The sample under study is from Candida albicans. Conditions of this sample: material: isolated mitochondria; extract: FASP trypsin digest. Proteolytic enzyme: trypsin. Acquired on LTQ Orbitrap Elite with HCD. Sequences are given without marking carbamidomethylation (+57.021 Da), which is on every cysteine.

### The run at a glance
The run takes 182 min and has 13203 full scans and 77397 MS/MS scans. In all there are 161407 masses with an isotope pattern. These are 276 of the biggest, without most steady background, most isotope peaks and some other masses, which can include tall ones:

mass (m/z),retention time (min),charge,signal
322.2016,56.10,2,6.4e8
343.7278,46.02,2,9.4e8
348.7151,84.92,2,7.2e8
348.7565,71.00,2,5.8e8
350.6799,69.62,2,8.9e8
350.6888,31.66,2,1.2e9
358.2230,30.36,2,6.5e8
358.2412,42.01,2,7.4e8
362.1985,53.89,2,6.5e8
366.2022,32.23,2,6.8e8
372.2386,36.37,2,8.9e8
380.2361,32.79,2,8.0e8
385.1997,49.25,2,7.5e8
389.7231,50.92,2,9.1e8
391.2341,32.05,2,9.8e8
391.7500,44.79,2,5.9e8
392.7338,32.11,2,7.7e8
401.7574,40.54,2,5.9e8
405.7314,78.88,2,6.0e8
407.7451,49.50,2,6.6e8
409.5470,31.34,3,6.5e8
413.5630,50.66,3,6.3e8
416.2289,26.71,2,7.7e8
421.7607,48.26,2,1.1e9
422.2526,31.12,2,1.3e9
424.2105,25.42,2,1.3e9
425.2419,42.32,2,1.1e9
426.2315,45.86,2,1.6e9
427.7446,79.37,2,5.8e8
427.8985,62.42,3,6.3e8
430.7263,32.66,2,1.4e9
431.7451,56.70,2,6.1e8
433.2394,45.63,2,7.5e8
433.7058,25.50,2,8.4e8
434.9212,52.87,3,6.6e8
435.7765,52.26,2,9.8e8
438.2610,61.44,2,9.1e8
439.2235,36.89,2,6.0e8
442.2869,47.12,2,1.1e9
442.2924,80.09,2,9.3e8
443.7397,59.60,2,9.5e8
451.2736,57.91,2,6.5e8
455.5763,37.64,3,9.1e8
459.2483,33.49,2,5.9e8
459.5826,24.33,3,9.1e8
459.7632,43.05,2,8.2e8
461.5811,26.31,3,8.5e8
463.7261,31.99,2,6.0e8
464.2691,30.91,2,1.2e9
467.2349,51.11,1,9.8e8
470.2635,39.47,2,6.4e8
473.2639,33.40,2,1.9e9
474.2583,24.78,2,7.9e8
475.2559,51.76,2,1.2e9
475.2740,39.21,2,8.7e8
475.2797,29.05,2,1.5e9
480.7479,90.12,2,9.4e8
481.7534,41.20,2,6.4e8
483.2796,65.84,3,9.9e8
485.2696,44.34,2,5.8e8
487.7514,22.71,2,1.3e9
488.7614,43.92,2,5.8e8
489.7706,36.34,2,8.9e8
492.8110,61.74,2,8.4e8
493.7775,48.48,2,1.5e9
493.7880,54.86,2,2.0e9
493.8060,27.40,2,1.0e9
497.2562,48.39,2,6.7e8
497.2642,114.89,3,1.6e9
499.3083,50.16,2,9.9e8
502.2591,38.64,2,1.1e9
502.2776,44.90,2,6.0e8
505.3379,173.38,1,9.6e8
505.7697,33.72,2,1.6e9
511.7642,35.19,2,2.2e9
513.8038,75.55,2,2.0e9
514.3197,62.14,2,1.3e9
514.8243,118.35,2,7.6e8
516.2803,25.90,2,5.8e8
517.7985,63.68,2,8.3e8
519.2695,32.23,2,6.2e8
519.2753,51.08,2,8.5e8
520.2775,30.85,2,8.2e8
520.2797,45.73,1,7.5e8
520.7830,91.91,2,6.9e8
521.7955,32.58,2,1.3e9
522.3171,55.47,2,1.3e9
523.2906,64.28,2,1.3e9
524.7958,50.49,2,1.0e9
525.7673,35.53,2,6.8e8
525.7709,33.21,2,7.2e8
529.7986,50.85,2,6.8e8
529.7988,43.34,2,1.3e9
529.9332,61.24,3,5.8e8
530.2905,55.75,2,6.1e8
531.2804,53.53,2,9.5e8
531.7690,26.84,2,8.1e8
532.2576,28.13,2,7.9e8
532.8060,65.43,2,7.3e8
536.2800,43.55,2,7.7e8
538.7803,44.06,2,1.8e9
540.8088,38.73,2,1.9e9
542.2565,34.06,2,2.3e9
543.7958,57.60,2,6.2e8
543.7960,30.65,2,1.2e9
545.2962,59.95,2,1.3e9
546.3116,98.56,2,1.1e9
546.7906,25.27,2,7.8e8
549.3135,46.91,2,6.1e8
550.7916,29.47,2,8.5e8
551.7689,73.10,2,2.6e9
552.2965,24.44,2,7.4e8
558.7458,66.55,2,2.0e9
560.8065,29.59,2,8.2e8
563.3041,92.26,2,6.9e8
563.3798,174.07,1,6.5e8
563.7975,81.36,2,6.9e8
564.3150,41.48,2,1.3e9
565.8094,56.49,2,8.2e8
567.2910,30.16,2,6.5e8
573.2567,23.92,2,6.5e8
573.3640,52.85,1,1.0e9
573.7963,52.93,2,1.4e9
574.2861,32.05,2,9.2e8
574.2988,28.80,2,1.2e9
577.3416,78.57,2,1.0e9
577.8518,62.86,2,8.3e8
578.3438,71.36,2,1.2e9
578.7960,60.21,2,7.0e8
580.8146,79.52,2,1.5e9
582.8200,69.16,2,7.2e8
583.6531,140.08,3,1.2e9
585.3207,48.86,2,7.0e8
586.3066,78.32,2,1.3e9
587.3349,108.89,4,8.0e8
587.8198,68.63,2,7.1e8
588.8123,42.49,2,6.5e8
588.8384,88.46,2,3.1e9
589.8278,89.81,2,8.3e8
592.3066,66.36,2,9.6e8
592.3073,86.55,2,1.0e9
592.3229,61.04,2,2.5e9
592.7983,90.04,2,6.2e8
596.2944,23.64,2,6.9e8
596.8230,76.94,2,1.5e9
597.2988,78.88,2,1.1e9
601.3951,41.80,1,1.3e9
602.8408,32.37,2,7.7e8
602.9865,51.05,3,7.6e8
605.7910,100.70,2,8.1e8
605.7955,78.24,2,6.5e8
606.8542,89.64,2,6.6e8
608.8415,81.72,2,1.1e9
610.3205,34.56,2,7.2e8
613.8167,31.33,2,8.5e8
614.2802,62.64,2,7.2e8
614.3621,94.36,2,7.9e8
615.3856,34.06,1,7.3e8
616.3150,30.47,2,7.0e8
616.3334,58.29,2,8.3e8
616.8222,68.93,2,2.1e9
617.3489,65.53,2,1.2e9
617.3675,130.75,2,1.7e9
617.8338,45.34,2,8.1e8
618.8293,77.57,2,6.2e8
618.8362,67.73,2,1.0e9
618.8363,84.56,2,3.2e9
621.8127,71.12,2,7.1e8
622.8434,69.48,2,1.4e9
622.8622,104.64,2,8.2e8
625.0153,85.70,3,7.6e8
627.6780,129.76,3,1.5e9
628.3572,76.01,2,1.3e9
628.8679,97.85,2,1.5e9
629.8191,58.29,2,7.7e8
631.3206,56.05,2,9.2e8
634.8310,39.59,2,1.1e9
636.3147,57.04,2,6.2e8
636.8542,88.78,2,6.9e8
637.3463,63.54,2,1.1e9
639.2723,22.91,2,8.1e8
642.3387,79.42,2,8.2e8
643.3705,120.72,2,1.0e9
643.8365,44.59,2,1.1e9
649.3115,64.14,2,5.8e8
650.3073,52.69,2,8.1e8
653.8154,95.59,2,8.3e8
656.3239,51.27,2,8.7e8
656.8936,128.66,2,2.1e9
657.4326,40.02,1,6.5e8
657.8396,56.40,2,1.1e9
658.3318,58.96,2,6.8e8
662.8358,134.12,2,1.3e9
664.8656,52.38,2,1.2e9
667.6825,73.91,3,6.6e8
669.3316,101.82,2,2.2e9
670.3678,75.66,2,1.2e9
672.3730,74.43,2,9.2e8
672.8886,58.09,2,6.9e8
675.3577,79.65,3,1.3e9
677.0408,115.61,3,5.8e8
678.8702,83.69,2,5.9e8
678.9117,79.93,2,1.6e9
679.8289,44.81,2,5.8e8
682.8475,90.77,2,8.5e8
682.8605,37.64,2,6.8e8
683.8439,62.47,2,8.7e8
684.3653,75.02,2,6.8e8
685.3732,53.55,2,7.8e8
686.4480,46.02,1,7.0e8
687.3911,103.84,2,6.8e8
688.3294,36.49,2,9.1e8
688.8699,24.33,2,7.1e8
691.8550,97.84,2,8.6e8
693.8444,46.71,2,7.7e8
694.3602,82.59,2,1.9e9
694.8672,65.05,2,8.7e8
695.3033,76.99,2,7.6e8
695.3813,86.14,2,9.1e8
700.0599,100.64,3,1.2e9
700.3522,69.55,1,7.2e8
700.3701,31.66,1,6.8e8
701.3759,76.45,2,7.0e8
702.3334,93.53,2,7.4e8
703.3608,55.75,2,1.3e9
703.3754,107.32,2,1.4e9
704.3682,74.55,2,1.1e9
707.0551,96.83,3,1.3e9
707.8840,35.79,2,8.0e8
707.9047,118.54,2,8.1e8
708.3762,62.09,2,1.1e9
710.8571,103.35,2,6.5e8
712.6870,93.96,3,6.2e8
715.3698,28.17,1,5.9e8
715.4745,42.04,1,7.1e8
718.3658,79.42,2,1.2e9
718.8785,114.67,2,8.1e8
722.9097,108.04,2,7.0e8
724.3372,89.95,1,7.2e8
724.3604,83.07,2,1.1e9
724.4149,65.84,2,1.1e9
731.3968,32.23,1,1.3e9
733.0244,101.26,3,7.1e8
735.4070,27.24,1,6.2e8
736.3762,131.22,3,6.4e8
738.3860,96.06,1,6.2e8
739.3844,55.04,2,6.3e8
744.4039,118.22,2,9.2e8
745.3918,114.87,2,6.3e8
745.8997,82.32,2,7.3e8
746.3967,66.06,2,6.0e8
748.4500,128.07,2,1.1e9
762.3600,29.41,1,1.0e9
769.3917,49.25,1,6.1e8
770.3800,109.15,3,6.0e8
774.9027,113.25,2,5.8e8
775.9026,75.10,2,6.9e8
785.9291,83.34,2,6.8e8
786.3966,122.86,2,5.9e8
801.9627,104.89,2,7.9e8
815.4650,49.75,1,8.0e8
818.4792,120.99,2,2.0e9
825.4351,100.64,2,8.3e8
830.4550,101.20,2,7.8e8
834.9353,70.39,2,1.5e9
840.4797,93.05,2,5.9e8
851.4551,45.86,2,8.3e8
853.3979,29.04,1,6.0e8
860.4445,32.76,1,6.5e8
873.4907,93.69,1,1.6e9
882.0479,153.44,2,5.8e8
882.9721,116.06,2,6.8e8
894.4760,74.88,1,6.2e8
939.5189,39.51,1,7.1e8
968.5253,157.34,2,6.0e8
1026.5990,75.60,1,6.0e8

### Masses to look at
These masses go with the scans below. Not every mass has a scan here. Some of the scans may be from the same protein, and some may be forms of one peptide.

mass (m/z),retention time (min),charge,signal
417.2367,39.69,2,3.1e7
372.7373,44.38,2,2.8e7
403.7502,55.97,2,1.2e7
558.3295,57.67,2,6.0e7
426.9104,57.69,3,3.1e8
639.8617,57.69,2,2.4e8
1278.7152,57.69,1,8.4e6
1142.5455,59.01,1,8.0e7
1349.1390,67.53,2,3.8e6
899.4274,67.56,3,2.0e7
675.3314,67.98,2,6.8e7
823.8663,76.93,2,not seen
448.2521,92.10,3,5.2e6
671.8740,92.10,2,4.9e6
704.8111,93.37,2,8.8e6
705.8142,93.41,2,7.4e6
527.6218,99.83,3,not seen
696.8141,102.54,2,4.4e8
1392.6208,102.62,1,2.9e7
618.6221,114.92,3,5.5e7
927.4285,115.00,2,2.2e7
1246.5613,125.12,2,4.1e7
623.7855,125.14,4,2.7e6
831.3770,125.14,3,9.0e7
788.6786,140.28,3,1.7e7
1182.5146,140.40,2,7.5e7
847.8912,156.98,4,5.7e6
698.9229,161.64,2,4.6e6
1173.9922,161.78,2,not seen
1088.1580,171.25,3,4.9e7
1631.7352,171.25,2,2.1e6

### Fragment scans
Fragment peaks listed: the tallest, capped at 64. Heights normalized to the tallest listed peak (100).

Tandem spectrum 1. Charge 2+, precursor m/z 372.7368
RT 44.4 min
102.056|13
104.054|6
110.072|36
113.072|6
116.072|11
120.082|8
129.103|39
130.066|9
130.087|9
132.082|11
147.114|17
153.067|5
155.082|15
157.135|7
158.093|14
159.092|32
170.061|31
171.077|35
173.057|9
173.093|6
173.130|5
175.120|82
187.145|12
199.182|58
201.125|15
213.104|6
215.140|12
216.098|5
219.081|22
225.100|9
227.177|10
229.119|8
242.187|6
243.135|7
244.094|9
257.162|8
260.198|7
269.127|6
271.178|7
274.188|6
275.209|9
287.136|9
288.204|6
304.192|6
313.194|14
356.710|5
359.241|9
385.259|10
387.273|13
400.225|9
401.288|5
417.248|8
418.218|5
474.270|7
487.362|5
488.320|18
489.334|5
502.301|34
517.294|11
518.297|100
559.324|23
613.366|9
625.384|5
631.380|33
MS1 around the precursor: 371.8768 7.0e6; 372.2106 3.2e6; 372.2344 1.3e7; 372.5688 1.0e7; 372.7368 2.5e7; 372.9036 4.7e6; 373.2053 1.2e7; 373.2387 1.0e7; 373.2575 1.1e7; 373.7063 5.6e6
Top candidate: LISNGIK (prob. 50%)
What each peak is: 147.114 (y1) | 260.198 (y2) | 518.297 (y5) | 631.380 (y6) | 227.177 (b2) | 129.103 (y1-H2O) | 130.087 (y1-NH3) | 242.187 (y2-H2O) | 613.366 (y6-H2O) | 199.182 (a2)

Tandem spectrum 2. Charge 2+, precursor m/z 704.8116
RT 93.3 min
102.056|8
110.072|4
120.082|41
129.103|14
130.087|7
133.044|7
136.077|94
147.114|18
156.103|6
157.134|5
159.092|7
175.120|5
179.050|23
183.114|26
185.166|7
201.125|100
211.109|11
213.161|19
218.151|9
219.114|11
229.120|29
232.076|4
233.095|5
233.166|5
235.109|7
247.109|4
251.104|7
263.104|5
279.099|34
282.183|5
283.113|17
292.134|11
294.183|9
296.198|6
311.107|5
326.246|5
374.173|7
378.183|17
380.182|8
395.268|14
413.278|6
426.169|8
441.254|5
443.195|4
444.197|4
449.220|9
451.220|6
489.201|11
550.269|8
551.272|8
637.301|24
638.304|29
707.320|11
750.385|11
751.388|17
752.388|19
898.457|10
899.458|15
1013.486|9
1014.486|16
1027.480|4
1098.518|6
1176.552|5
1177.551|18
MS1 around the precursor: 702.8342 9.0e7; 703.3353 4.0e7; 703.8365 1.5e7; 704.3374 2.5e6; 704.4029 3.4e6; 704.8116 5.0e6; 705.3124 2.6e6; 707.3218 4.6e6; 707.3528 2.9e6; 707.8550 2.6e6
Top candidate: M[Oxidation]YADDQDLFFK (prob. 99%)
What each peak is: 147.114 (y1) | 294.183 (y2) | 441.254 (y3) | 1027.480 (y8) | 1098.518 (y9) | 311.107 (b2) | 129.103 (y1-H2O) | 130.087 (y1-NH3) | 247.109 (b2-CH4SO) | 283.113 (a2) | 120.082 (immonium F) | 136.077 (immonium Y)

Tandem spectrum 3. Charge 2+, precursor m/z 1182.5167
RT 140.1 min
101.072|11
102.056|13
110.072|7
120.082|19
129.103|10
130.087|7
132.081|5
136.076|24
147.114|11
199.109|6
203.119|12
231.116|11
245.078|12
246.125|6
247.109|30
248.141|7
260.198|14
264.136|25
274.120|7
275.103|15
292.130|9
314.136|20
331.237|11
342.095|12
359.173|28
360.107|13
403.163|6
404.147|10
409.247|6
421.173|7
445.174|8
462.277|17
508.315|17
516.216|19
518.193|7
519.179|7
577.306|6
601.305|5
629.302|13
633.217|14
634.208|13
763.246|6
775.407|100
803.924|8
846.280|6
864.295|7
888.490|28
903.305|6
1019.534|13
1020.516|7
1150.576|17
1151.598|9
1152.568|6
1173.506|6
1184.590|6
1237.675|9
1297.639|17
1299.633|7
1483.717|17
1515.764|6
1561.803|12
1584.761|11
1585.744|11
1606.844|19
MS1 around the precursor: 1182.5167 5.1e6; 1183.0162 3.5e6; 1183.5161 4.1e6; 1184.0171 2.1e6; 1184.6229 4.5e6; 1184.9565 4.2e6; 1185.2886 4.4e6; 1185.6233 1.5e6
Top candidate: QYEDDETGEFMMLPTDMALK (prob. 99%)
What each peak is: 147.114 (y1) | 260.198 (y2) | 331.237 (y3) | 462.277 (y4) | 577.306 (y5) | 775.407 (y7) | 888.490 (y8) | 1019.534 (y9) | 1150.576 (y10) | 1297.639 (y11) | 1483.717 (y13) | 1584.761 (y14) | 292.130 (b2) | 421.173 (b3) | 129.103 (y1-H2O) | 130.087 (y1-NH3) | 274.120 (b2-H2O) | 275.103 (b2-NH3) | 403.163 (b3-H2O) | 404.147 (b3-NH3) | 518.193 (b4-H2O) | 519.179 (b4-NH3) | 633.217 (b5-H2O) | 634.208 (b5-NH3) | 763.246 (b6-NH3) | 864.295 (b7-NH3) | 101.072 (a1) | 264.136 (a2) | 1173.506 (p-H2O^2+) | 199.109 (int PT) | 245.078 (int ED) | 314.136 (int PTD) | 342.095 (int EDD-H2O) | 360.107 (int EDD) | 516.216 (int PTDMA) | 629.302 (int PTDMAL) | 102.056 (immonium E) | 120.082 (immonium F) | 136.076 (immonium Y)

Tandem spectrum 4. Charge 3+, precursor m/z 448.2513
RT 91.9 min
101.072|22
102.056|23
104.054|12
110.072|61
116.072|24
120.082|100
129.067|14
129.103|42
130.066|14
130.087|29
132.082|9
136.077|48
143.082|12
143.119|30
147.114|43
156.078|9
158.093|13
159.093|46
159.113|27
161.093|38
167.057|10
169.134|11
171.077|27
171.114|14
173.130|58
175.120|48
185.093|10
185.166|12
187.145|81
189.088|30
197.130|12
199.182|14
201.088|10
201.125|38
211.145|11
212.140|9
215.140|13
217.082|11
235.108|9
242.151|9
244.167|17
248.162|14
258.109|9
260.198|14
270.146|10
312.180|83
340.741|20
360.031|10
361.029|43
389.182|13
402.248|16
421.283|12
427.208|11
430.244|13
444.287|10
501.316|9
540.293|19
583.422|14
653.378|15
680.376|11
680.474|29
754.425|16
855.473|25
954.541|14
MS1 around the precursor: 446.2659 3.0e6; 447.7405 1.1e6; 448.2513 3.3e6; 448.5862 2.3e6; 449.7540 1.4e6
Top candidate: TSSIVTTLLDHR (prob. 99%)
What each peak is: 175.120 (y1) | 312.180 (y2) | 427.208 (y3) | 540.293 (y4) | 653.378 (y5) | 754.425 (y6) | 855.473 (y7) | 954.541 (y8) | 189.088 (b2) | 158.093 (y1-NH3) | 171.077 (b2-H2O) | 258.109 (b3-H2O) | 161.093 (a2) | 110.072 (immonium H)

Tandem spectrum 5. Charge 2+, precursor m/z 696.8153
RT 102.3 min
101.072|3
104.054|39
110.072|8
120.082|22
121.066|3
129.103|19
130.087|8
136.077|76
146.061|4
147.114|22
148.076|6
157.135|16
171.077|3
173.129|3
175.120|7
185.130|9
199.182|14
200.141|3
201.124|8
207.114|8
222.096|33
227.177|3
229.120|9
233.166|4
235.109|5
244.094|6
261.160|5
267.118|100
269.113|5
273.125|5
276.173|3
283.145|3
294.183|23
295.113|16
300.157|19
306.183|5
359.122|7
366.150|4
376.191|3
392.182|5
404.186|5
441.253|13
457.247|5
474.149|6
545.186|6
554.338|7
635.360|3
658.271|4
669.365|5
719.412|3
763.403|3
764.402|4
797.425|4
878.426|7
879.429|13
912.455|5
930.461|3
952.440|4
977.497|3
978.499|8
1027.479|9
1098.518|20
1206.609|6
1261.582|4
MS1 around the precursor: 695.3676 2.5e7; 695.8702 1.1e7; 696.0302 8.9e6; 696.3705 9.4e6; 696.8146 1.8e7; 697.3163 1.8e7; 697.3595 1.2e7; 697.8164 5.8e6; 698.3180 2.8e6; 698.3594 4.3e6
Compared with scan 2, the neutral mass is about 15.99 Da lighter. Shared peaks include scan 2's y1, y2, y3, y8 and y9. Moved by the same mass: that scan's b2 to 295.113.
Top candidate: MYADDQDLFFK (prob. 99%)
What each peak is: 147.114 (y1) | 294.183 (y2) | 441.253 (y3) | 554.338 (y4) | 669.365 (y5) | 797.425 (y6) | 912.455 (y7) | 1027.479 (y8) | 1098.518 (y9) | 1261.582 (y10) | 295.113 (b2) | 366.150 (b3) | 129.103 (y1-H2O) | 130.087 (y1-NH3) | 276.173 (y2-H2O) | 267.118 (a2) | 201.124 (int DL-CO) | 207.114 (int YA-CO) | 229.120 (int DL) | 233.166 (int LF-CO) | 235.109 (int YA) | 244.094 (int DQ) | 261.160 (int LF) | 359.122 (int DDQ) | 376.191 (int DLF) | 474.149 (int DDQD) | 101.072 (immonium Q) | 104.054 (immonium M) | 120.082 (immonium F) | 136.077 (immonium Y)

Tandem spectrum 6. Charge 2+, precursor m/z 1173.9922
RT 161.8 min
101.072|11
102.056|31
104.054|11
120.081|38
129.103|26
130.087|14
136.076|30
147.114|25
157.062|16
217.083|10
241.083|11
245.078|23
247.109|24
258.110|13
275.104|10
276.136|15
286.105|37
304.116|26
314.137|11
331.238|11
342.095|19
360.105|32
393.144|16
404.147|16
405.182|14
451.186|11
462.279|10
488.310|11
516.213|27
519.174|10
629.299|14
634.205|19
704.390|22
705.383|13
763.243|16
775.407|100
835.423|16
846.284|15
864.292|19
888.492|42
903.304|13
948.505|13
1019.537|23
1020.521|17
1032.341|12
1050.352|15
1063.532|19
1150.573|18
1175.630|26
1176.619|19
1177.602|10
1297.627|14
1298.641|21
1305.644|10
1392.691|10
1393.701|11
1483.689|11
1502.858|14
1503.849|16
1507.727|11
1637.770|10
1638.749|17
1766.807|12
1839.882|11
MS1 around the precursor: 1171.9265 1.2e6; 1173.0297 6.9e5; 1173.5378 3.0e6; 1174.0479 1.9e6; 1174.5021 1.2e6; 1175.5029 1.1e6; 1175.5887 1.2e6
Relative to scan 3, this peptide measures about 17.05 Da lighter. Shared peaks include that scan's y3, y4, y7, y8, y9, y10, y11 and y13.
Top candidate: [Gln->pyro-Glu]-QYEDDETGEFMMLPTDMALK (prob. 90%)
What each peak is: 147.114 (y1) | 331.238 (y3) | 462.279 (y4) | 775.407 (y7) | 888.492 (y8) | 1019.537 (y9) | 1150.573 (y10) | 1297.627 (y11) | 1483.689 (y13) | 275.104 (b2) | 404.147 (b3) | 519.174 (b4) | 634.205 (b5) | 763.243 (b6) | 864.292 (b7) | 1050.352 (b9) | 129.103 (y1-H2O) | 130.087 (y1-NH3) | 846.284 (b7-H2O) | 903.304 (b8-H2O) | 1032.341 (b9-H2O) | 247.109 (a2) | 217.083 (int TD) | 245.078 (int ED) | 314.137 (int PTD) | 342.095 (int EDD-H2O) | 360.105 (int EDD) | 516.213 (int PTDMA) | 629.299 (int PTDMAL) | 101.072 (immonium Q) | 102.056 (immonium E) | 104.054 (immonium M) | 120.081 (immonium F) | 136.076 (immonium Y) | 1298.641 (y11 M+1)

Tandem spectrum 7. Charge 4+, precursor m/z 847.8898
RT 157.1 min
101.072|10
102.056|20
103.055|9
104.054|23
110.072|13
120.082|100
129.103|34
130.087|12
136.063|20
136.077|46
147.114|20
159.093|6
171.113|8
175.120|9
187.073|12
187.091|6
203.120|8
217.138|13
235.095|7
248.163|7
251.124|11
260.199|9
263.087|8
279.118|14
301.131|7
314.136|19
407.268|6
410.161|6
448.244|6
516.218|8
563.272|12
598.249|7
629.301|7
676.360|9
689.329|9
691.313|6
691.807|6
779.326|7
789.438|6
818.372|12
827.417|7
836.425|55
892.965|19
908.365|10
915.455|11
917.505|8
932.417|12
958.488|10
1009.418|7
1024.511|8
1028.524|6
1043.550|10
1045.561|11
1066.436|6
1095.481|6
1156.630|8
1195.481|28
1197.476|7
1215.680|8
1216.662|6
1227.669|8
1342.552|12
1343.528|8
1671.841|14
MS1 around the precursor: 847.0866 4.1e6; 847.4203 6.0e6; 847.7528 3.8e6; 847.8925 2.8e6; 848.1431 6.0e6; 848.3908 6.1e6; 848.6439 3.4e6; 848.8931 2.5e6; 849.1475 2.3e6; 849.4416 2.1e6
Top candidate: KQYEDDETGEFMMLPTDMALKEESYFLK (prob. 99%)
What each peak is: 147.114 (y1) | 260.199 (y2) | 407.268 (y3) | 915.455 (y7) | 1043.550 (y8) | 1156.630 (y9) | 1227.669 (y10) | 1671.841 (y14) | 836.425 (y14^2+) | 892.965 (y15^2+) | 958.488 (y16^2+) | 779.326 (b6) | 908.365 (b7) | 1009.418 (b8) | 1066.436 (b9) | 1195.481 (b10) | 598.249 (b10^2+) | 1342.552 (b11) | 129.103 (y1-H2O) | 130.087 (y1-NH3) | 827.417 (y14-H2O^2+) | 187.073 (int GE) | 251.124 (int FM-CO) | 279.118 (int FM) | 314.136 (int PTD) | 410.161 (int FMM) | 516.218 (int PTDMA) | 629.301 (int PTDMAL) | 101.072 (immonium Q) | 102.056 (immonium E) | 104.054 (immonium M) | 120.082 (immonium F) | 136.077 (immonium Y)

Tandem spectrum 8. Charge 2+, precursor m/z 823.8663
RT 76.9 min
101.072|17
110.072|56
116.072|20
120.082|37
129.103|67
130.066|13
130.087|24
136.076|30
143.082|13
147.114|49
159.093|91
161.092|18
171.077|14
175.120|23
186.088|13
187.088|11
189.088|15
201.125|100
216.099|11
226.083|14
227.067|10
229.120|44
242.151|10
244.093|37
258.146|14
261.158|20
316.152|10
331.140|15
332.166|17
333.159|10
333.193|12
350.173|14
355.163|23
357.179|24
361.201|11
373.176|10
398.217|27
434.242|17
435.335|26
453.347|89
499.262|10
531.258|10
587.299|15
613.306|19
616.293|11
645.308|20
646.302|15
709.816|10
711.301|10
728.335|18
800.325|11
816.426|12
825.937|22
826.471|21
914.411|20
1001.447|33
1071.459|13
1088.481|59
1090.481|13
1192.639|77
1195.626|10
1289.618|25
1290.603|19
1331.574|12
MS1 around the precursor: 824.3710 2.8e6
Top candidate: DLSGWSSWDNTHNK (prob. 99%)
What each peak is: 147.114 (y1) | 261.158 (y2) | 398.217 (y3) | 499.262 (y4) | 613.306 (y5) | 728.335 (y6) | 914.411 (y7) | 1001.447 (y8) | 1088.481 (y9) | 1331.574 (y11) | 709.816 (y12^2+) | 229.120 (b2) | 316.152 (b3) | 373.176 (b4) | 129.103 (y1-H2O) | 130.087 (y1-NH3) | 711.301 (y6-NH3) | 1071.459 (y9-NH3) | 355.163 (b4-H2O) | 201.125 (a2) | 216.099 (int NT) | 258.146 (int LSG) | 331.140 (int SGW) | 110.072 (immonium H) | 159.093 (immonium W)

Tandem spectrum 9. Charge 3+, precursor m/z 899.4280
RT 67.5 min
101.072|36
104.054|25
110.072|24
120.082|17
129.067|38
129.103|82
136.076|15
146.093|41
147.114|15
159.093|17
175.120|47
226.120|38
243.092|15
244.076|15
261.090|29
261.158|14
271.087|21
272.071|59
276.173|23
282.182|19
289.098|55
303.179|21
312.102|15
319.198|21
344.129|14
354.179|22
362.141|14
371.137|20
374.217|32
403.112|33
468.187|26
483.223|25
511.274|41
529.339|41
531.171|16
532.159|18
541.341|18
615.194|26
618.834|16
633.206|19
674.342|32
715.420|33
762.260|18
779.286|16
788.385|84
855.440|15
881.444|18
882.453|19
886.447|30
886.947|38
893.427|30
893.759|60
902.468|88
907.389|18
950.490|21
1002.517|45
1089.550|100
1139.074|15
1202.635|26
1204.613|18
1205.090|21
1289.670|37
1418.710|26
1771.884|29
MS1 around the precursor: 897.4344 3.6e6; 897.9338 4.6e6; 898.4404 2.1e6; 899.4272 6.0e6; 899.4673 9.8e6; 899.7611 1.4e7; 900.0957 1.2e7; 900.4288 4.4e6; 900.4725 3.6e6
Top candidate: QCMETFKPQQESLSTINYHAQR (prob. 99%)
What each peak is: 175.120 (y1) | 303.179 (y2) | 374.217 (y3) | 511.274 (y4) | 674.342 (y5) | 788.385 (y6) | 1002.517 (y8) | 1089.550 (y9) | 1202.635 (y10) | 1289.670 (y11) | 1418.710 (y12) | 1771.884 (y15) | 886.447 (y15^2+) | 950.490 (y16^2+) | 1139.074 (y19^2+) | 289.098 (b2) | 271.087 (b2-H2O) | 272.071 (b2-NH3) | 403.112 (b3-NH3) | 531.171 (b4-H2O) | 532.159 (b4-NH3) | 633.206 (b5-NH3) | 779.286 (b6-H2O) | 907.389 (b7-H2O) | 101.072 (a1) | 893.427 (p-H2O^3+) | 893.759 (p-NH3^3+) | 226.120 (int PQ) | 261.090 (int ME) | 276.173 (int FK) | 344.129 (int MET-H2O) | 354.179 (int PQQ) | 362.141 (int MET) | 483.223 (int PQQE) | 104.054 (immonium M) | 110.072 (immonium H) | 120.082 (immonium F) | 136.076 (immonium Y) | 886.947 (y15^2+ M+1)

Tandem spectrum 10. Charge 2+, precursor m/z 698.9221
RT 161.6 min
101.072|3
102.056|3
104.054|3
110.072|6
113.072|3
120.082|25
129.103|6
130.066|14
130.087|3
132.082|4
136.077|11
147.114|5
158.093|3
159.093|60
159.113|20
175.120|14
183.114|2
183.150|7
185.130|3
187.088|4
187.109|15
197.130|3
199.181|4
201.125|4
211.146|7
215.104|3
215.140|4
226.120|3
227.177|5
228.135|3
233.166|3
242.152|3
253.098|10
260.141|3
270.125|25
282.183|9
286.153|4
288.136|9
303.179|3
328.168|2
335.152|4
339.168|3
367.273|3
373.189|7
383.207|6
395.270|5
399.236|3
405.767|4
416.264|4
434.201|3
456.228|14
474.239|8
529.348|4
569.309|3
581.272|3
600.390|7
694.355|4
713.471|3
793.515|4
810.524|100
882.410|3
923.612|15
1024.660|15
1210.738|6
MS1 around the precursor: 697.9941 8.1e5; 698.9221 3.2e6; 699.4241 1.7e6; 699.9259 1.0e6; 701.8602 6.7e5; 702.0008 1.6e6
Top candidate: SVWTLPLAILQR (prob. 99%)
What each peak is: 175.120 (y1) | 303.179 (y2) | 416.264 (y3) | 529.348 (y4) | 600.390 (y5) | 713.471 (y6) | 810.524 (y7) | 405.767 (y7^2+) | 923.612 (y8) | 1024.660 (y9) | 1210.738 (y10) | 187.109 (b2) | 373.189 (b3) | 474.239 (b4) | 158.093 (y1-NH3) | 286.153 (y2-NH3) | 399.236 (y3-NH3) | 456.228 (b4-H2O) | 569.309 (b5-H2O) | 159.113 (a2) | 183.150 (int LP-CO) | 185.130 (int LA) | 197.130 (int TL-H2O) | 199.181 (int IL-CO) | 211.146 (int LP) | 215.140 (int TL) | 227.177 (int IL) | 242.152 (int LQ) | 260.141 (int WT-CO) | 270.125 (int WT-H2O) | 282.183 (int PLA) | 288.136 (int WT) | 395.270 (int LPLA) | 101.072 (immonium Q) | 159.093 (immonium W)

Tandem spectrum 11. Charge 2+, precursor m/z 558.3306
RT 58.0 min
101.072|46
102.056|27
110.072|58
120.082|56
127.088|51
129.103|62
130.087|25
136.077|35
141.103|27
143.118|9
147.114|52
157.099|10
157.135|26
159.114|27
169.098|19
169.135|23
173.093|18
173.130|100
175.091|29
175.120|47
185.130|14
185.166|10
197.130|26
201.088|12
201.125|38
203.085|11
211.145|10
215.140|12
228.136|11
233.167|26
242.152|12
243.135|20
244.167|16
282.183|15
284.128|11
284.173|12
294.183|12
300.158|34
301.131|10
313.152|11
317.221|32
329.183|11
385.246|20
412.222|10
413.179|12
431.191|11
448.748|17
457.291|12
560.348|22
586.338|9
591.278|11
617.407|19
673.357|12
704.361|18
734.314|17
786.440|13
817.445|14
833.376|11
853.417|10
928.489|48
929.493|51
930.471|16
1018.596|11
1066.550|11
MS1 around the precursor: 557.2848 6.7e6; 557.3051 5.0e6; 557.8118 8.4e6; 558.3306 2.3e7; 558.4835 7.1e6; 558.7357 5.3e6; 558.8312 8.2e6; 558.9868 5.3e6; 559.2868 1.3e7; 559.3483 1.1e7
Top candidate: PADSKPILFK (prob. 80%)
What each peak is: 147.114 (y1) | 294.183 (y2) | 617.407 (y5) | 1018.596 (y9) | 169.098 (b2) | 284.128 (b3) | 129.103 (y1-H2O) | 130.087 (y1-NH3) | 141.103 (a2) | 120.082 (immonium F)

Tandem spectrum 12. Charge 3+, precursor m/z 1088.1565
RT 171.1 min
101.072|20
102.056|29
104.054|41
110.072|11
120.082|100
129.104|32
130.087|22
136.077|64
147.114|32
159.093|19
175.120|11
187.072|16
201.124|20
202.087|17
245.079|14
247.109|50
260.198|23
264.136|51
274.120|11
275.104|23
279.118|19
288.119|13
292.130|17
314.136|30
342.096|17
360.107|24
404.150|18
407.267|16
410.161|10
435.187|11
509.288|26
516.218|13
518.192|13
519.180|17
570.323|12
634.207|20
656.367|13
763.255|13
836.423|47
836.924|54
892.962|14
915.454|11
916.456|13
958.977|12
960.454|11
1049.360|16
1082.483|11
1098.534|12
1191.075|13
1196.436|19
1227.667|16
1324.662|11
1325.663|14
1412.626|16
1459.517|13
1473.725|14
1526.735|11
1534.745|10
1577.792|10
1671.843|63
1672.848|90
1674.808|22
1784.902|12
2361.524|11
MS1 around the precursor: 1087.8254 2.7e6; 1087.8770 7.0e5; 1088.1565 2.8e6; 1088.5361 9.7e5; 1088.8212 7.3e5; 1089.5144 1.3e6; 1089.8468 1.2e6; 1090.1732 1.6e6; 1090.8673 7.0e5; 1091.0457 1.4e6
Top candidate: QYEDDETGEFMMLPTDMALKEESYFLK picked at isotope +2 (prob. 90%)
What each peak is: 147.114 (y1) | 260.198 (y2) | 407.267 (y3) | 570.323 (y4) | 915.454 (y7) | 1227.667 (y10) | 1473.725 (y12) | 1671.843 (y14) | 836.423 (y14^2+) | 1784.902 (y15) | 892.962 (y15^2+) | 292.130 (b2) | 129.104 (y1-H2O) | 130.087 (y1-NH3) | 274.120 (b2-H2O) | 275.104 (b2-NH3) | 404.150 (b3-NH3) | 518.192 (b4-H2O) | 519.180 (b4-NH3) | 634.207 (b5-NH3) | 763.255 (b6-NH3) | 1049.360 (b9-H2O) | 1196.436 (b10-H2O) | 1459.517 (b12-NH3) | 101.072 (a1) | 264.136 (a2) | 187.072 (int GE) | 245.079 (int ED) | 279.118 (int FM) | 288.119 (int ETG) | 314.136 (int PTD) | 342.096 (int EDD-H2O) | 360.107 (int EDD) | 410.161 (int FMM) | 435.187 (int TGEF) | 516.218 (int PTDMA) | 102.056 (immonium E) | 104.054 (immonium M) | 120.082 (immonium F) | 136.077 (immonium Y) | 836.924 (y14^2+ M+1) | 916.456 (y7 M+1) | 1672.848 (y14 M+1)

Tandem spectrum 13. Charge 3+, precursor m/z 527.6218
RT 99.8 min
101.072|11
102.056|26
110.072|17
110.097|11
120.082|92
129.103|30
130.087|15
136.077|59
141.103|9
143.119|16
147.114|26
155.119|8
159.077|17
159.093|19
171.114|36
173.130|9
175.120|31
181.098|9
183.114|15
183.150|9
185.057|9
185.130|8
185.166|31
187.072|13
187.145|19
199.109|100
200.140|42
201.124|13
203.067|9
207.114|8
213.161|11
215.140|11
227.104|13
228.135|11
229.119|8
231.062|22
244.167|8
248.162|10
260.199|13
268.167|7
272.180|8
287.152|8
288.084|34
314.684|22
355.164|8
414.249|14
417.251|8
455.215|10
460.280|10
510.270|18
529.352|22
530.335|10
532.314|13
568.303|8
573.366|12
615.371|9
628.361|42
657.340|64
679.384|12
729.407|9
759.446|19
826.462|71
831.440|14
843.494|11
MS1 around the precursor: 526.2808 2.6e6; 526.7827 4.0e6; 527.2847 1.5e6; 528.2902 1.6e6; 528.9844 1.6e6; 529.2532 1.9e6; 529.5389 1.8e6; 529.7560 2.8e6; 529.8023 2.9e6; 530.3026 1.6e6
Top candidate: FRPTLTDAFGNLTK (prob. 90%)
What each peak is: 147.114 (y1) | 248.162 (y2) | 532.314 (y5) | 679.384 (y6) | 615.371 (b5) | 831.440 (b7) | 129.103 (y1-H2O) | 130.087 (y1-NH3) | 287.152 (b2-NH3) | 120.082 (immonium F)

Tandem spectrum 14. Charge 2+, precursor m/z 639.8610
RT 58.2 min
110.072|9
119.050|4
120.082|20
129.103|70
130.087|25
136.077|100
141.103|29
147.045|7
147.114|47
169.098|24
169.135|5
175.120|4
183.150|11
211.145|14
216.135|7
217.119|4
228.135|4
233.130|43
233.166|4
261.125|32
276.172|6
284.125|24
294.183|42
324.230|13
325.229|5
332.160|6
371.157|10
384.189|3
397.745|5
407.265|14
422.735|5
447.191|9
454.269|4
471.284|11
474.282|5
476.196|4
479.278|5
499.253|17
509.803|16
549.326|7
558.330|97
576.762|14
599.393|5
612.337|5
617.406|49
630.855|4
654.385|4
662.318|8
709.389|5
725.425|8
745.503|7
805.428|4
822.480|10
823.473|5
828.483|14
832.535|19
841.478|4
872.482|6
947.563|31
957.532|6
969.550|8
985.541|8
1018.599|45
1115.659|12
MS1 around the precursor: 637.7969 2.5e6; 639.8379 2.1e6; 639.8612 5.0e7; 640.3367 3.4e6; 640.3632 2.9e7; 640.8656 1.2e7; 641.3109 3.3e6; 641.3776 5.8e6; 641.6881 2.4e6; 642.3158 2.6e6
Top candidate: YPADSKPILFK (prob. 99%)
What each peak is: 147.114 (y1) | 294.183 (y2) | 407.265 (y3) | 617.406 (y5) | 745.503 (y6) | 832.535 (y7) | 947.563 (y8) | 474.282 (y8^2+) | 1018.599 (y9) | 509.803 (y9^2+) | 1115.659 (y10) | 558.330 (y10^2+) | 261.125 (b2) | 332.160 (b3) | 447.191 (b4) | 662.318 (b6) | 985.541 (b9) | 129.103 (y1-H2O) | 130.087 (y1-NH3) | 276.172 (y2-H2O) | 549.326 (y10-H2O^2+) | 233.130 (a2) | 630.855 (p-H2O^2+) | 141.103 (int PA-CO) | 169.098 (int PA) | 183.150 (int PI-CO) | 211.145 (int PI) | 216.135 (int SK) | 284.125 (int PAD) | 324.230 (int PIL) | 371.157 (int PADS) | 499.253 (int PADSK) | 120.082 (immonium F) | 136.077 (immonium Y)

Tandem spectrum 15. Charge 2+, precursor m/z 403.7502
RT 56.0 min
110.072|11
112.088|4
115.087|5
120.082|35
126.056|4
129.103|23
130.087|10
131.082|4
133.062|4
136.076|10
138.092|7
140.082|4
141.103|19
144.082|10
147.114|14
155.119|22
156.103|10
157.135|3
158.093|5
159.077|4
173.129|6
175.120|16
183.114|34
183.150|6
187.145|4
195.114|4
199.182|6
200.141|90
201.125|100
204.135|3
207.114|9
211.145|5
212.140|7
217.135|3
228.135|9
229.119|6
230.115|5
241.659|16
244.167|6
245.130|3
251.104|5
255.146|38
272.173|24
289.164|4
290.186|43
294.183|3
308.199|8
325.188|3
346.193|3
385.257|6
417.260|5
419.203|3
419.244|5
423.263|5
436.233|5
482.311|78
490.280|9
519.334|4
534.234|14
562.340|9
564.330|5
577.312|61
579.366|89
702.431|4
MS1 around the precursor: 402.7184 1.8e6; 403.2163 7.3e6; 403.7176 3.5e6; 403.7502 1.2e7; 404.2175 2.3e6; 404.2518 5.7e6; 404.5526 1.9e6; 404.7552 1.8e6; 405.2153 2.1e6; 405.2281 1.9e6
Top candidate: NLPPLPR (prob. 99%)
What each peak is: 175.120 (y1) | 272.173 (y2) | 385.257 (y3) | 482.311 (y4) | 241.659 (y4^2+) | 579.366 (y5) | 290.186 (y5^2+) | 228.135 (b2) | 325.188 (b3) | 158.093 (y1-NH3) | 255.146 (y2-NH3) | 562.340 (y5-NH3) | 200.141 (a2) | 183.150 (int LP-CO) | 195.114 (int PP) | 211.145 (int LP) | 308.199 (int LPP) | 112.088 (immonium R-NH3)

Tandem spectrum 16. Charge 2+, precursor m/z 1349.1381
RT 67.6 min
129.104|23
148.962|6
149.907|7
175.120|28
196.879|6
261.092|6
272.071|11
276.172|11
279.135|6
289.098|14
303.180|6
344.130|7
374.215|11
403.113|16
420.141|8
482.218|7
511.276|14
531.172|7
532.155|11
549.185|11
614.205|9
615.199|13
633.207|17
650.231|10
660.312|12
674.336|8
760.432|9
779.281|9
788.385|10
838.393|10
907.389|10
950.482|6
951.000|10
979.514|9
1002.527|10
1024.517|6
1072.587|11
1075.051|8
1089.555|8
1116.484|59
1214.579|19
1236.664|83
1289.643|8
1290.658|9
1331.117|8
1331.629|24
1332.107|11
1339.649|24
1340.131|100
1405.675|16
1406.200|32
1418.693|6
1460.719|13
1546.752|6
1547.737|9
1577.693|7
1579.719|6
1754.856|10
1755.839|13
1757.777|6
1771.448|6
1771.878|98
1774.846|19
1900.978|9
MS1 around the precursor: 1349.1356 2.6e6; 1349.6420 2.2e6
Top candidate: QCMETFKPQQESLSTINYHAQR picked at isotope +1 (prob. 95%)
What each peak is: 175.120 (y1) | 303.180 (y2) | 374.215 (y3) | 511.276 (y4) | 674.336 (y5) | 788.385 (y6) | 1002.527 (y8) | 1089.555 (y9) | 1289.643 (y11) | 1418.693 (y12) | 1546.752 (y13) | 1771.878 (y15) | 950.482 (y16^2+) | 289.098 (b2) | 420.141 (b3) | 549.185 (b4) | 650.231 (b5) | 1754.856 (y15-NH3) | 272.071 (b2-NH3) | 403.113 (b3-NH3) | 531.172 (b4-H2O) | 532.155 (b4-NH3) | 633.207 (b5-NH3) | 779.281 (b6-H2O) | 907.389 (b7-H2O) | 1339.649 (p-H2O^2+) | 1340.131 (p-NH3^2+) | 261.092 (int ME) | 276.172 (int FK)

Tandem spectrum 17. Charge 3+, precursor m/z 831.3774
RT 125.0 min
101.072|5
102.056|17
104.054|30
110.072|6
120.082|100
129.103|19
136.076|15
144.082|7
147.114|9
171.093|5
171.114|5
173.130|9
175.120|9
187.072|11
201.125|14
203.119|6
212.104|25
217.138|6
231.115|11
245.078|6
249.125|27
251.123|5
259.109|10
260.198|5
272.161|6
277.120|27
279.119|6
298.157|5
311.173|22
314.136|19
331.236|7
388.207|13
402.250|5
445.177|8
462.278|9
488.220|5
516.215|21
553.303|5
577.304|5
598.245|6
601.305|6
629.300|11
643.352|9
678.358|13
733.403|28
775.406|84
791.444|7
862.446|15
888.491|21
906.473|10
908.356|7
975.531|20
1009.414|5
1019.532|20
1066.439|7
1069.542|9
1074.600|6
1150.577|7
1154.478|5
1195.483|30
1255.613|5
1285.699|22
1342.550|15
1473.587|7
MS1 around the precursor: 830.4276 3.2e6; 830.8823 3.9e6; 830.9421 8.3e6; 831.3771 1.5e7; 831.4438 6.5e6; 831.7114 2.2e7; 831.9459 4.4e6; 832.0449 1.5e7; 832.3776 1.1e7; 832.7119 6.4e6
Against scan 3, this peptide measures about 128.09 Da heavier. Shared peaks include that scan's y2, y3, y4, y5, y7, y8, y9 and y10.
Top candidate: KQYEDDETGEFMMLPTDMALK (prob. 99%)
What each peak is: 147.114 (y1) | 260.198 (y2) | 331.236 (y3) | 462.278 (y4) | 577.304 (y5) | 678.358 (y6) | 775.406 (y7) | 388.207 (y7^2+) | 888.491 (y8) | 1019.532 (y9) | 1150.577 (y10) | 1009.414 (b8) | 1066.439 (b9) | 1195.483 (b10) | 598.245 (b10^2+) | 1342.550 (b11) | 1473.587 (b12) | 129.103 (y1-H2O) | 187.072 (int GE) | 245.078 (int ED) | 249.125 (int EF-CO) | 251.123 (int FM-CO) | 259.109 (int EF-H2O) | 277.120 (int EF) | 279.119 (int FM) | 314.136 (int PTD) | 445.177 (int PTDM) | 516.215 (int PTDMA) | 629.300 (int PTDMAL) | 101.072 (immonium Q) | 102.056 (immonium E) | 104.054 (immonium M) | 120.082 (immonium F) | 136.076 (immonium Y)

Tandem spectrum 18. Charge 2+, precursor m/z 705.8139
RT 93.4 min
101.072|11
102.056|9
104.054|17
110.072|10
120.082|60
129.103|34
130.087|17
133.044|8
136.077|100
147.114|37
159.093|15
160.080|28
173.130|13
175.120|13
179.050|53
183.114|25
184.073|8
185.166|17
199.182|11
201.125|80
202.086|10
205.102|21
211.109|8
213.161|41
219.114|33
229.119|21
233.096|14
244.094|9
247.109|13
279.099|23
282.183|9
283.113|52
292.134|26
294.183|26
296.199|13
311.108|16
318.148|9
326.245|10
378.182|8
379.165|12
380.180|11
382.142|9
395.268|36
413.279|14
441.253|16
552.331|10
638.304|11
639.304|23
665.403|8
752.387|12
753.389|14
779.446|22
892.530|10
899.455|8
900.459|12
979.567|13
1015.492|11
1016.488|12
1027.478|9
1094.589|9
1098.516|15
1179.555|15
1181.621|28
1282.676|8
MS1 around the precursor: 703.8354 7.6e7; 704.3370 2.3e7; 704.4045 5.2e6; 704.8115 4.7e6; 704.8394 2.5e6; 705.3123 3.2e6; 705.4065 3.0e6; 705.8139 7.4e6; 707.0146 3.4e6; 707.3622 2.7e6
Top candidate: M[Oxidation]YADDQDLFFK picked at isotope +2 (prob. 70%)
What each peak is: 147.114 (y1) | 294.183 (y2) | 441.253 (y3) | 1027.478 (y8) | 1098.516 (y9) | 311.108 (b2) | 382.142 (b3) | 129.103 (y1-H2O) | 130.087 (y1-NH3) | 247.109 (b2-CH4SO) | 318.148 (b3-CH4SO) | 283.113 (a2) | 101.072 (immonium Q) | 104.054 (immonium M) | 120.082 (immonium F) | 136.077 (immonium Y)

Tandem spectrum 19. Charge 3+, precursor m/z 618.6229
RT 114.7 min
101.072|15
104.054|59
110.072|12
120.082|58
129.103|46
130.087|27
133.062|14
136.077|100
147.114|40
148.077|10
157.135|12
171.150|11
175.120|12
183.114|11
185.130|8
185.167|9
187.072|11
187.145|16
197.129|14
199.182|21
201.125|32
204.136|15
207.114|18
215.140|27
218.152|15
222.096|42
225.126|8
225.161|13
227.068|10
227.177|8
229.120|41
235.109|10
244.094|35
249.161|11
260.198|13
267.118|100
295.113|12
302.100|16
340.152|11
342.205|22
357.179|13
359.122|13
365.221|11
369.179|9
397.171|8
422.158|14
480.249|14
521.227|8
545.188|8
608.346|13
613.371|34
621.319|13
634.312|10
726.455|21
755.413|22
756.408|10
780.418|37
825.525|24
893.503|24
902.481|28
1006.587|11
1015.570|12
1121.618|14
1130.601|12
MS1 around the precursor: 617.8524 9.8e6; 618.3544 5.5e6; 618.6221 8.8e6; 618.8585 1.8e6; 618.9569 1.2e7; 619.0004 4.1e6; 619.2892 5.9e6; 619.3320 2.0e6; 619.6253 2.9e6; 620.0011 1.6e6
Against scan 5, the neutral mass is about 461.23 Da heavier. The peaks in common include that scan's b2 and y1. Shifted by that mass: scan 5's y2 to 755.413 (y6 here), y3 to 902.481 (y7 here), y4 to 1015.570 (y8 here), y5 to 1130.601 (y9 here).
Top candidate: MYADDQDLFFKDFAK (prob. 99%)
What each peak is: 147.114 (y1) | 218.152 (y2) | 365.221 (y3) | 183.114 (y3^2+) | 480.249 (y4) | 608.346 (y5) | 755.413 (y6) | 902.481 (y7) | 1015.570 (y8) | 1130.601 (y9) | 295.113 (b2) | 129.103 (y1-H2O) | 130.087 (y1-NH3) | 201.125 (y2-NH3) | 621.319 (y10-NH3^2+) | 267.118 (a2) | 187.072 (int AD) | 207.114 (int YA-CO) | 229.120 (int DL) | 235.109 (int YA) | 244.094 (int DQ) | 302.100 (int ADD) | 357.179 (int QDL) | 359.122 (int DDQ) | 101.072 (immonium Q) | 104.054 (immonium M) | 120.082 (immonium F) | 136.077 (immonium Y)

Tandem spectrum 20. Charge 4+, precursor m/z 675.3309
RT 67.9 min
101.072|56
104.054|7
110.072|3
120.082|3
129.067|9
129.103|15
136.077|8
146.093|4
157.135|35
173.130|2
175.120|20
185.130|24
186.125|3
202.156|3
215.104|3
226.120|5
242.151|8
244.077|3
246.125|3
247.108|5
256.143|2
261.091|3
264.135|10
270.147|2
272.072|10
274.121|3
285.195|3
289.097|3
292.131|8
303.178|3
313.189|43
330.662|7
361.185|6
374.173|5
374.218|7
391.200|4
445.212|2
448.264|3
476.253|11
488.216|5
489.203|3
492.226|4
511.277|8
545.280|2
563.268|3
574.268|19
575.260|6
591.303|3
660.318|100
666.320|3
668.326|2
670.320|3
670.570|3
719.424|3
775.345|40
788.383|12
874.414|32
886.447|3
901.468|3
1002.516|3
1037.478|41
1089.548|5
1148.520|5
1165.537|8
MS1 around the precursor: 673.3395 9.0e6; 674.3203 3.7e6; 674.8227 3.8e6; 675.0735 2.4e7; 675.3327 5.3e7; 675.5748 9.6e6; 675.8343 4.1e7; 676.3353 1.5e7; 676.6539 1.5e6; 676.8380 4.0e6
Top candidate: QCMETFKPQQESLSTINYHAQR picked at isotope +2 (prob. 90%)
What each peak is: 175.120 (y1) | 303.178 (y2) | 374.218 (y3) | 511.277 (y4) | 256.143 (y4^2+) | 788.383 (y6) | 901.468 (y7) | 1002.516 (y8) | 1089.548 (y9) | 545.280 (y9^2+) | 886.447 (y15^2+) | 591.303 (y15^3+) | 289.097 (b2) | 272.072 (b2-NH3) | 101.072 (a1) | 670.320 (p-H2O^4+) | 670.570 (p-NH3^4+) | 391.200 (int INY) | 104.054 (immonium M) | 110.072 (immonium H) | 120.082 (immonium F) | 136.077 (immonium Y)

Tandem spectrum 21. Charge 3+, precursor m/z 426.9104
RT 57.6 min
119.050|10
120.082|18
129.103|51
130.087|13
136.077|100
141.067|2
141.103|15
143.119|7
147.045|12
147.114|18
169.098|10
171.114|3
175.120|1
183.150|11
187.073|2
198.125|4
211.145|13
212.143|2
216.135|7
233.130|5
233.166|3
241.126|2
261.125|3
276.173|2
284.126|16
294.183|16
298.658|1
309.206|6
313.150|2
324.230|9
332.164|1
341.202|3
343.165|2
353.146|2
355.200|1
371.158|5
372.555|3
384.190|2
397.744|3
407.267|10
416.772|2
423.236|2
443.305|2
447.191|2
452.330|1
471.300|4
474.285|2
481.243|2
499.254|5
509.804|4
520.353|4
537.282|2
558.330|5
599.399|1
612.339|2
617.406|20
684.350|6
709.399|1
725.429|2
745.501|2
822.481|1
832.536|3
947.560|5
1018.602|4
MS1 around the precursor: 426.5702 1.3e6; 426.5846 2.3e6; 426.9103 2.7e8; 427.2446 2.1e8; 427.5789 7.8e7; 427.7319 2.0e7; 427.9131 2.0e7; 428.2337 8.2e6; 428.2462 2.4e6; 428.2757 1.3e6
The same neutral mass as scan 14, at another charge. Recurring here: that scan's y5, y6, y7, y8, y8^2+, y9, y9^2+ and y10^2+.
Top candidate: YPADSKPILFK (prob. 99%)
What each peak is: 147.114 (y1) | 294.183 (y2) | 407.267 (y3) | 520.353 (y4) | 617.406 (y5) | 309.206 (y5^2+) | 745.501 (y6) | 832.536 (y7) | 416.772 (y7^2+) | 947.560 (y8) | 474.285 (y8^2+) | 1018.602 (y9) | 509.804 (y9^2+) | 558.330 (y10^2+) | 372.555 (y10^3+) | 261.125 (b2) | 332.164 (b3) | 447.191 (b4) | 129.103 (y1-H2O) | 130.087 (y1-NH3) | 276.173 (y2-H2O) | 233.130 (a2) | 141.103 (int PA-CO) | 169.098 (int PA) | 183.150 (int PI-CO) | 187.073 (int AD) | 198.125 (int SK-H2O) | 211.145 (int PI) | 216.135 (int SK) | 284.126 (int PAD) | 324.230 (int PIL) | 371.158 (int PADS) | 471.300 (int PILF) | 499.254 (int PADSK) | 120.082 (immonium F) | 136.077 (immonium Y)

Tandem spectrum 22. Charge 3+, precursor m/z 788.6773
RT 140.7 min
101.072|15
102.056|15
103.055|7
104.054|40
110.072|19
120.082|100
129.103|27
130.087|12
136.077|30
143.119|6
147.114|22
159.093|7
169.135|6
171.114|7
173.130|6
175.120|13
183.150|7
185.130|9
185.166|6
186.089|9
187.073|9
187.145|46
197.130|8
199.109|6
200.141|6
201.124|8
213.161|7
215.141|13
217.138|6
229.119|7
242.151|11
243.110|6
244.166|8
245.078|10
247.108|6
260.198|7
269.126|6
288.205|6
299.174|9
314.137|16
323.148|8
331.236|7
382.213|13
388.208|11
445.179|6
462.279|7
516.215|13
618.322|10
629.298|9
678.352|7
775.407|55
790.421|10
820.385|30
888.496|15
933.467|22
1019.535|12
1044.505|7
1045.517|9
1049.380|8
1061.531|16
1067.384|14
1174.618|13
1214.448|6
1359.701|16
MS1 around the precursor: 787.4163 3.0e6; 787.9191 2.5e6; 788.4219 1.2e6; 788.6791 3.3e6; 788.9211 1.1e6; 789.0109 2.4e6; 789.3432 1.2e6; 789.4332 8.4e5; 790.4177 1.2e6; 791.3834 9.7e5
Same neutral mass as scan 3, at another charge. The peaks in common include that scan's y1, y2, y3, y4, y7, y8 and y9.
Top candidate: QYEDDETGEFMMLPTDMALK (prob. 99%)
What each peak is: 147.114 (y1) | 260.198 (y2) | 331.236 (y3) | 462.279 (y4) | 678.352 (y6) | 775.407 (y7) | 388.208 (y7^2+) | 888.496 (y8) | 1019.535 (y9) | 1067.384 (b9) | 1214.448 (b10) | 129.103 (y1-H2O) | 130.087 (y1-NH3) | 1049.380 (b9-H2O) | 101.072 (a1) | 171.114 (int PT-CO) | 185.130 (int AL) | 187.073 (int GE) | 199.109 (int PT) | 245.078 (int ED) | 314.137 (int PTD) | 445.179 (int PTDM) | 516.215 (int PTDMA) | 629.298 (int PTDMAL) | 102.056 (immonium E) | 104.054 (immonium M) | 120.082 (immonium F) | 136.077 (immonium Y)
Probably mixed in: TIGGALQISDNSELR, charge 2, m/z 787.42; its peaks: 175.120 (y1) | 215.141 (b2) | 288.205 (y2) | 618.322 (y5) | 820.385 (y7) | 933.467 (y8) | 1061.531 (y9) | 1174.618 (y10) | 1359.701 (y13)

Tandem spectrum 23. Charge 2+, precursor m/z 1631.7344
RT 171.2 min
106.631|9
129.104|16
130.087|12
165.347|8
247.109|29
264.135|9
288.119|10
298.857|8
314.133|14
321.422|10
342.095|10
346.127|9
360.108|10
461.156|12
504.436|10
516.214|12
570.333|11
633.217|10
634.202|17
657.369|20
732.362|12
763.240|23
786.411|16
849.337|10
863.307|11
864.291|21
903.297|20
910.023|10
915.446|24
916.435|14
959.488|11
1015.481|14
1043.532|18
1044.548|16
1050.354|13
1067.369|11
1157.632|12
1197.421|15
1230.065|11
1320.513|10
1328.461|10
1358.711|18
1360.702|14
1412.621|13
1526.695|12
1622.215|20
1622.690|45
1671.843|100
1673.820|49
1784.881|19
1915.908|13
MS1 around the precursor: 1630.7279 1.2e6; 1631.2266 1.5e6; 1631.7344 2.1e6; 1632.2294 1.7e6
Top candidate: QYEDDETGEFMMLPTDMALKEESYFLK picked at isotope +2 (prob. 90%)
What each peak is: 570.333 (y4) | 657.369 (y5) | 786.411 (y6) | 915.446 (y7) | 1043.532 (y8) | 1358.711 (y11) | 1671.843 (y14) | 1784.881 (y15) | 1067.369 (b9) | 129.104 (y1-H2O) | 130.087 (y1-NH3) | 1015.481 (y17-NH3^2+) | 633.217 (b5-H2O) | 634.202 (b5-NH3) | 763.240 (b6-NH3) | 863.307 (b7-H2O) | 864.291 (b7-NH3) | 1050.354 (b9-NH3) | 1197.421 (b10-NH3) | 1328.461 (b11-NH3) | 264.135 (a2) | 1622.215 (p-NH3^2+) | 288.119 (int ETG) | 342.095 (int EDD-H2O) | 346.127 (int DET) | 360.108 (int EDD) | 461.156 (int DDET) | 516.214 (int PTDMA)

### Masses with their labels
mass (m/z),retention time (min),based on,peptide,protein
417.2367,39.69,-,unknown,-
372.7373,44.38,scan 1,LISNGIK (uncertain),"CCP1, if the peptide is right"
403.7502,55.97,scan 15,NLPPLPR,Small ribosomal subunit protein mS37 (A0A1D8PNP0)
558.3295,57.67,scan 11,PADSKPILFK (uncertain),"CCP1, if the peptide is right"
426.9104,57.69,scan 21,YPADSKPILFK,CCP1
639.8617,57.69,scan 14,YPADSKPILFK,CCP1
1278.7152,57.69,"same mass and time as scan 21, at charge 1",YPADSKPILFK,CCP1
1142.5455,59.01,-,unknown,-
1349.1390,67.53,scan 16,QCMETFKPQQESLSTINYHAQR picked at isotope +1,Small ribosomal subunit protein mS37 (A0A1D8PNP0)
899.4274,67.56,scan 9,QCMETFKPQQESLSTINYHAQR,Small ribosomal subunit protein mS37 (A0A1D8PNP0)
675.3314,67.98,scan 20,QCMETFKPQQESLSTINYHAQR picked at isotope +2,Small ribosomal subunit protein mS37 (A0A1D8PNP0)
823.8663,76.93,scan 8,DLSGWSSWDNTHNK,Membrane insertase (A0A1D8PP09)
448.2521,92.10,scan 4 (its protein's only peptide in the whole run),TSSIVTTLLDHR,RVS161 (rests on one peptide)
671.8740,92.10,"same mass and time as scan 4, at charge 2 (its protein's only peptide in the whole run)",TSSIVTTLLDHR,RVS161 (rests on one peptide)
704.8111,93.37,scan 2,M[Oxidation]YADDQDLFFK,CCP1
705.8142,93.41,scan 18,M[Oxidation]YADDQDLFFK picked at isotope +2 (uncertain),"CCP1, if the peptide is right"
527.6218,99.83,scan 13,FRPTLTDAFGNLTK,Membrane insertase (A0A1D8PP09)
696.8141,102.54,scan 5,MYADDQDLFFK,CCP1
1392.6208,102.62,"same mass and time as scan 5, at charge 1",MYADDQDLFFK,CCP1
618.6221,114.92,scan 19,MYADDQDLFFKDFAK,CCP1
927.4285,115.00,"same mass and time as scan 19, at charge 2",MYADDQDLFFKDFAK,CCP1
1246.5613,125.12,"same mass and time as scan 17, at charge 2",KQYEDDETGEFMMLPTDMALK,CCP1
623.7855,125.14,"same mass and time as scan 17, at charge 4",KQYEDDETGEFMMLPTDMALK,CCP1
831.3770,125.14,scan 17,KQYEDDETGEFMMLPTDMALK,CCP1
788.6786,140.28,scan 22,QYEDDETGEFMMLPTDMALK,CCP1
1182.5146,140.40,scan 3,QYEDDETGEFMMLPTDMALK,CCP1
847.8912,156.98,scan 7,KQYEDDETGEFMMLPTDMALKEESYFLK,CCP1
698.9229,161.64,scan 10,SVWTLPLAILQR,Membrane insertase (A0A1D8PP09)
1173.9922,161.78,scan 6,[Gln->pyro-Glu]-QYEDDETGEFMMLPTDMALK,CCP1
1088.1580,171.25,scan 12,QYEDDETGEFMMLPTDMALKEESYFLK picked at isotope +2,CCP1
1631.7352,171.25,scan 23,QYEDDETGEFMMLPTDMALKEESYFLK picked at isotope +2,CCP1

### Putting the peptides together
- Scans 2, 3, 5, 6, 7, 12, 14, 17, 19, 21, 22 and 23: 7 peptides of Cytochrome c peroxidase, mitochondrial (CCP1, Q5AEN1). These scans cover residues 291-318, 322-336 and 348-358 of its 366 residues. Scans 1, 11 and 18 may belong here too.
- Scans 8, 10 and 13: 3 peptides of Membrane insertase (CAALFM_C504620CA, A0A1D8PP09). These scans cover residues 29-40, 148-161 and 217-230 of its 294 residues.
- Scans 9, 15, 16 and 20: 2 peptides of Small ribosomal subunit protein mS37 (CAALFM_C503290CA, A0A1D8PNP0). These scans cover residues 12-18 and 63-84 of its 95 residues.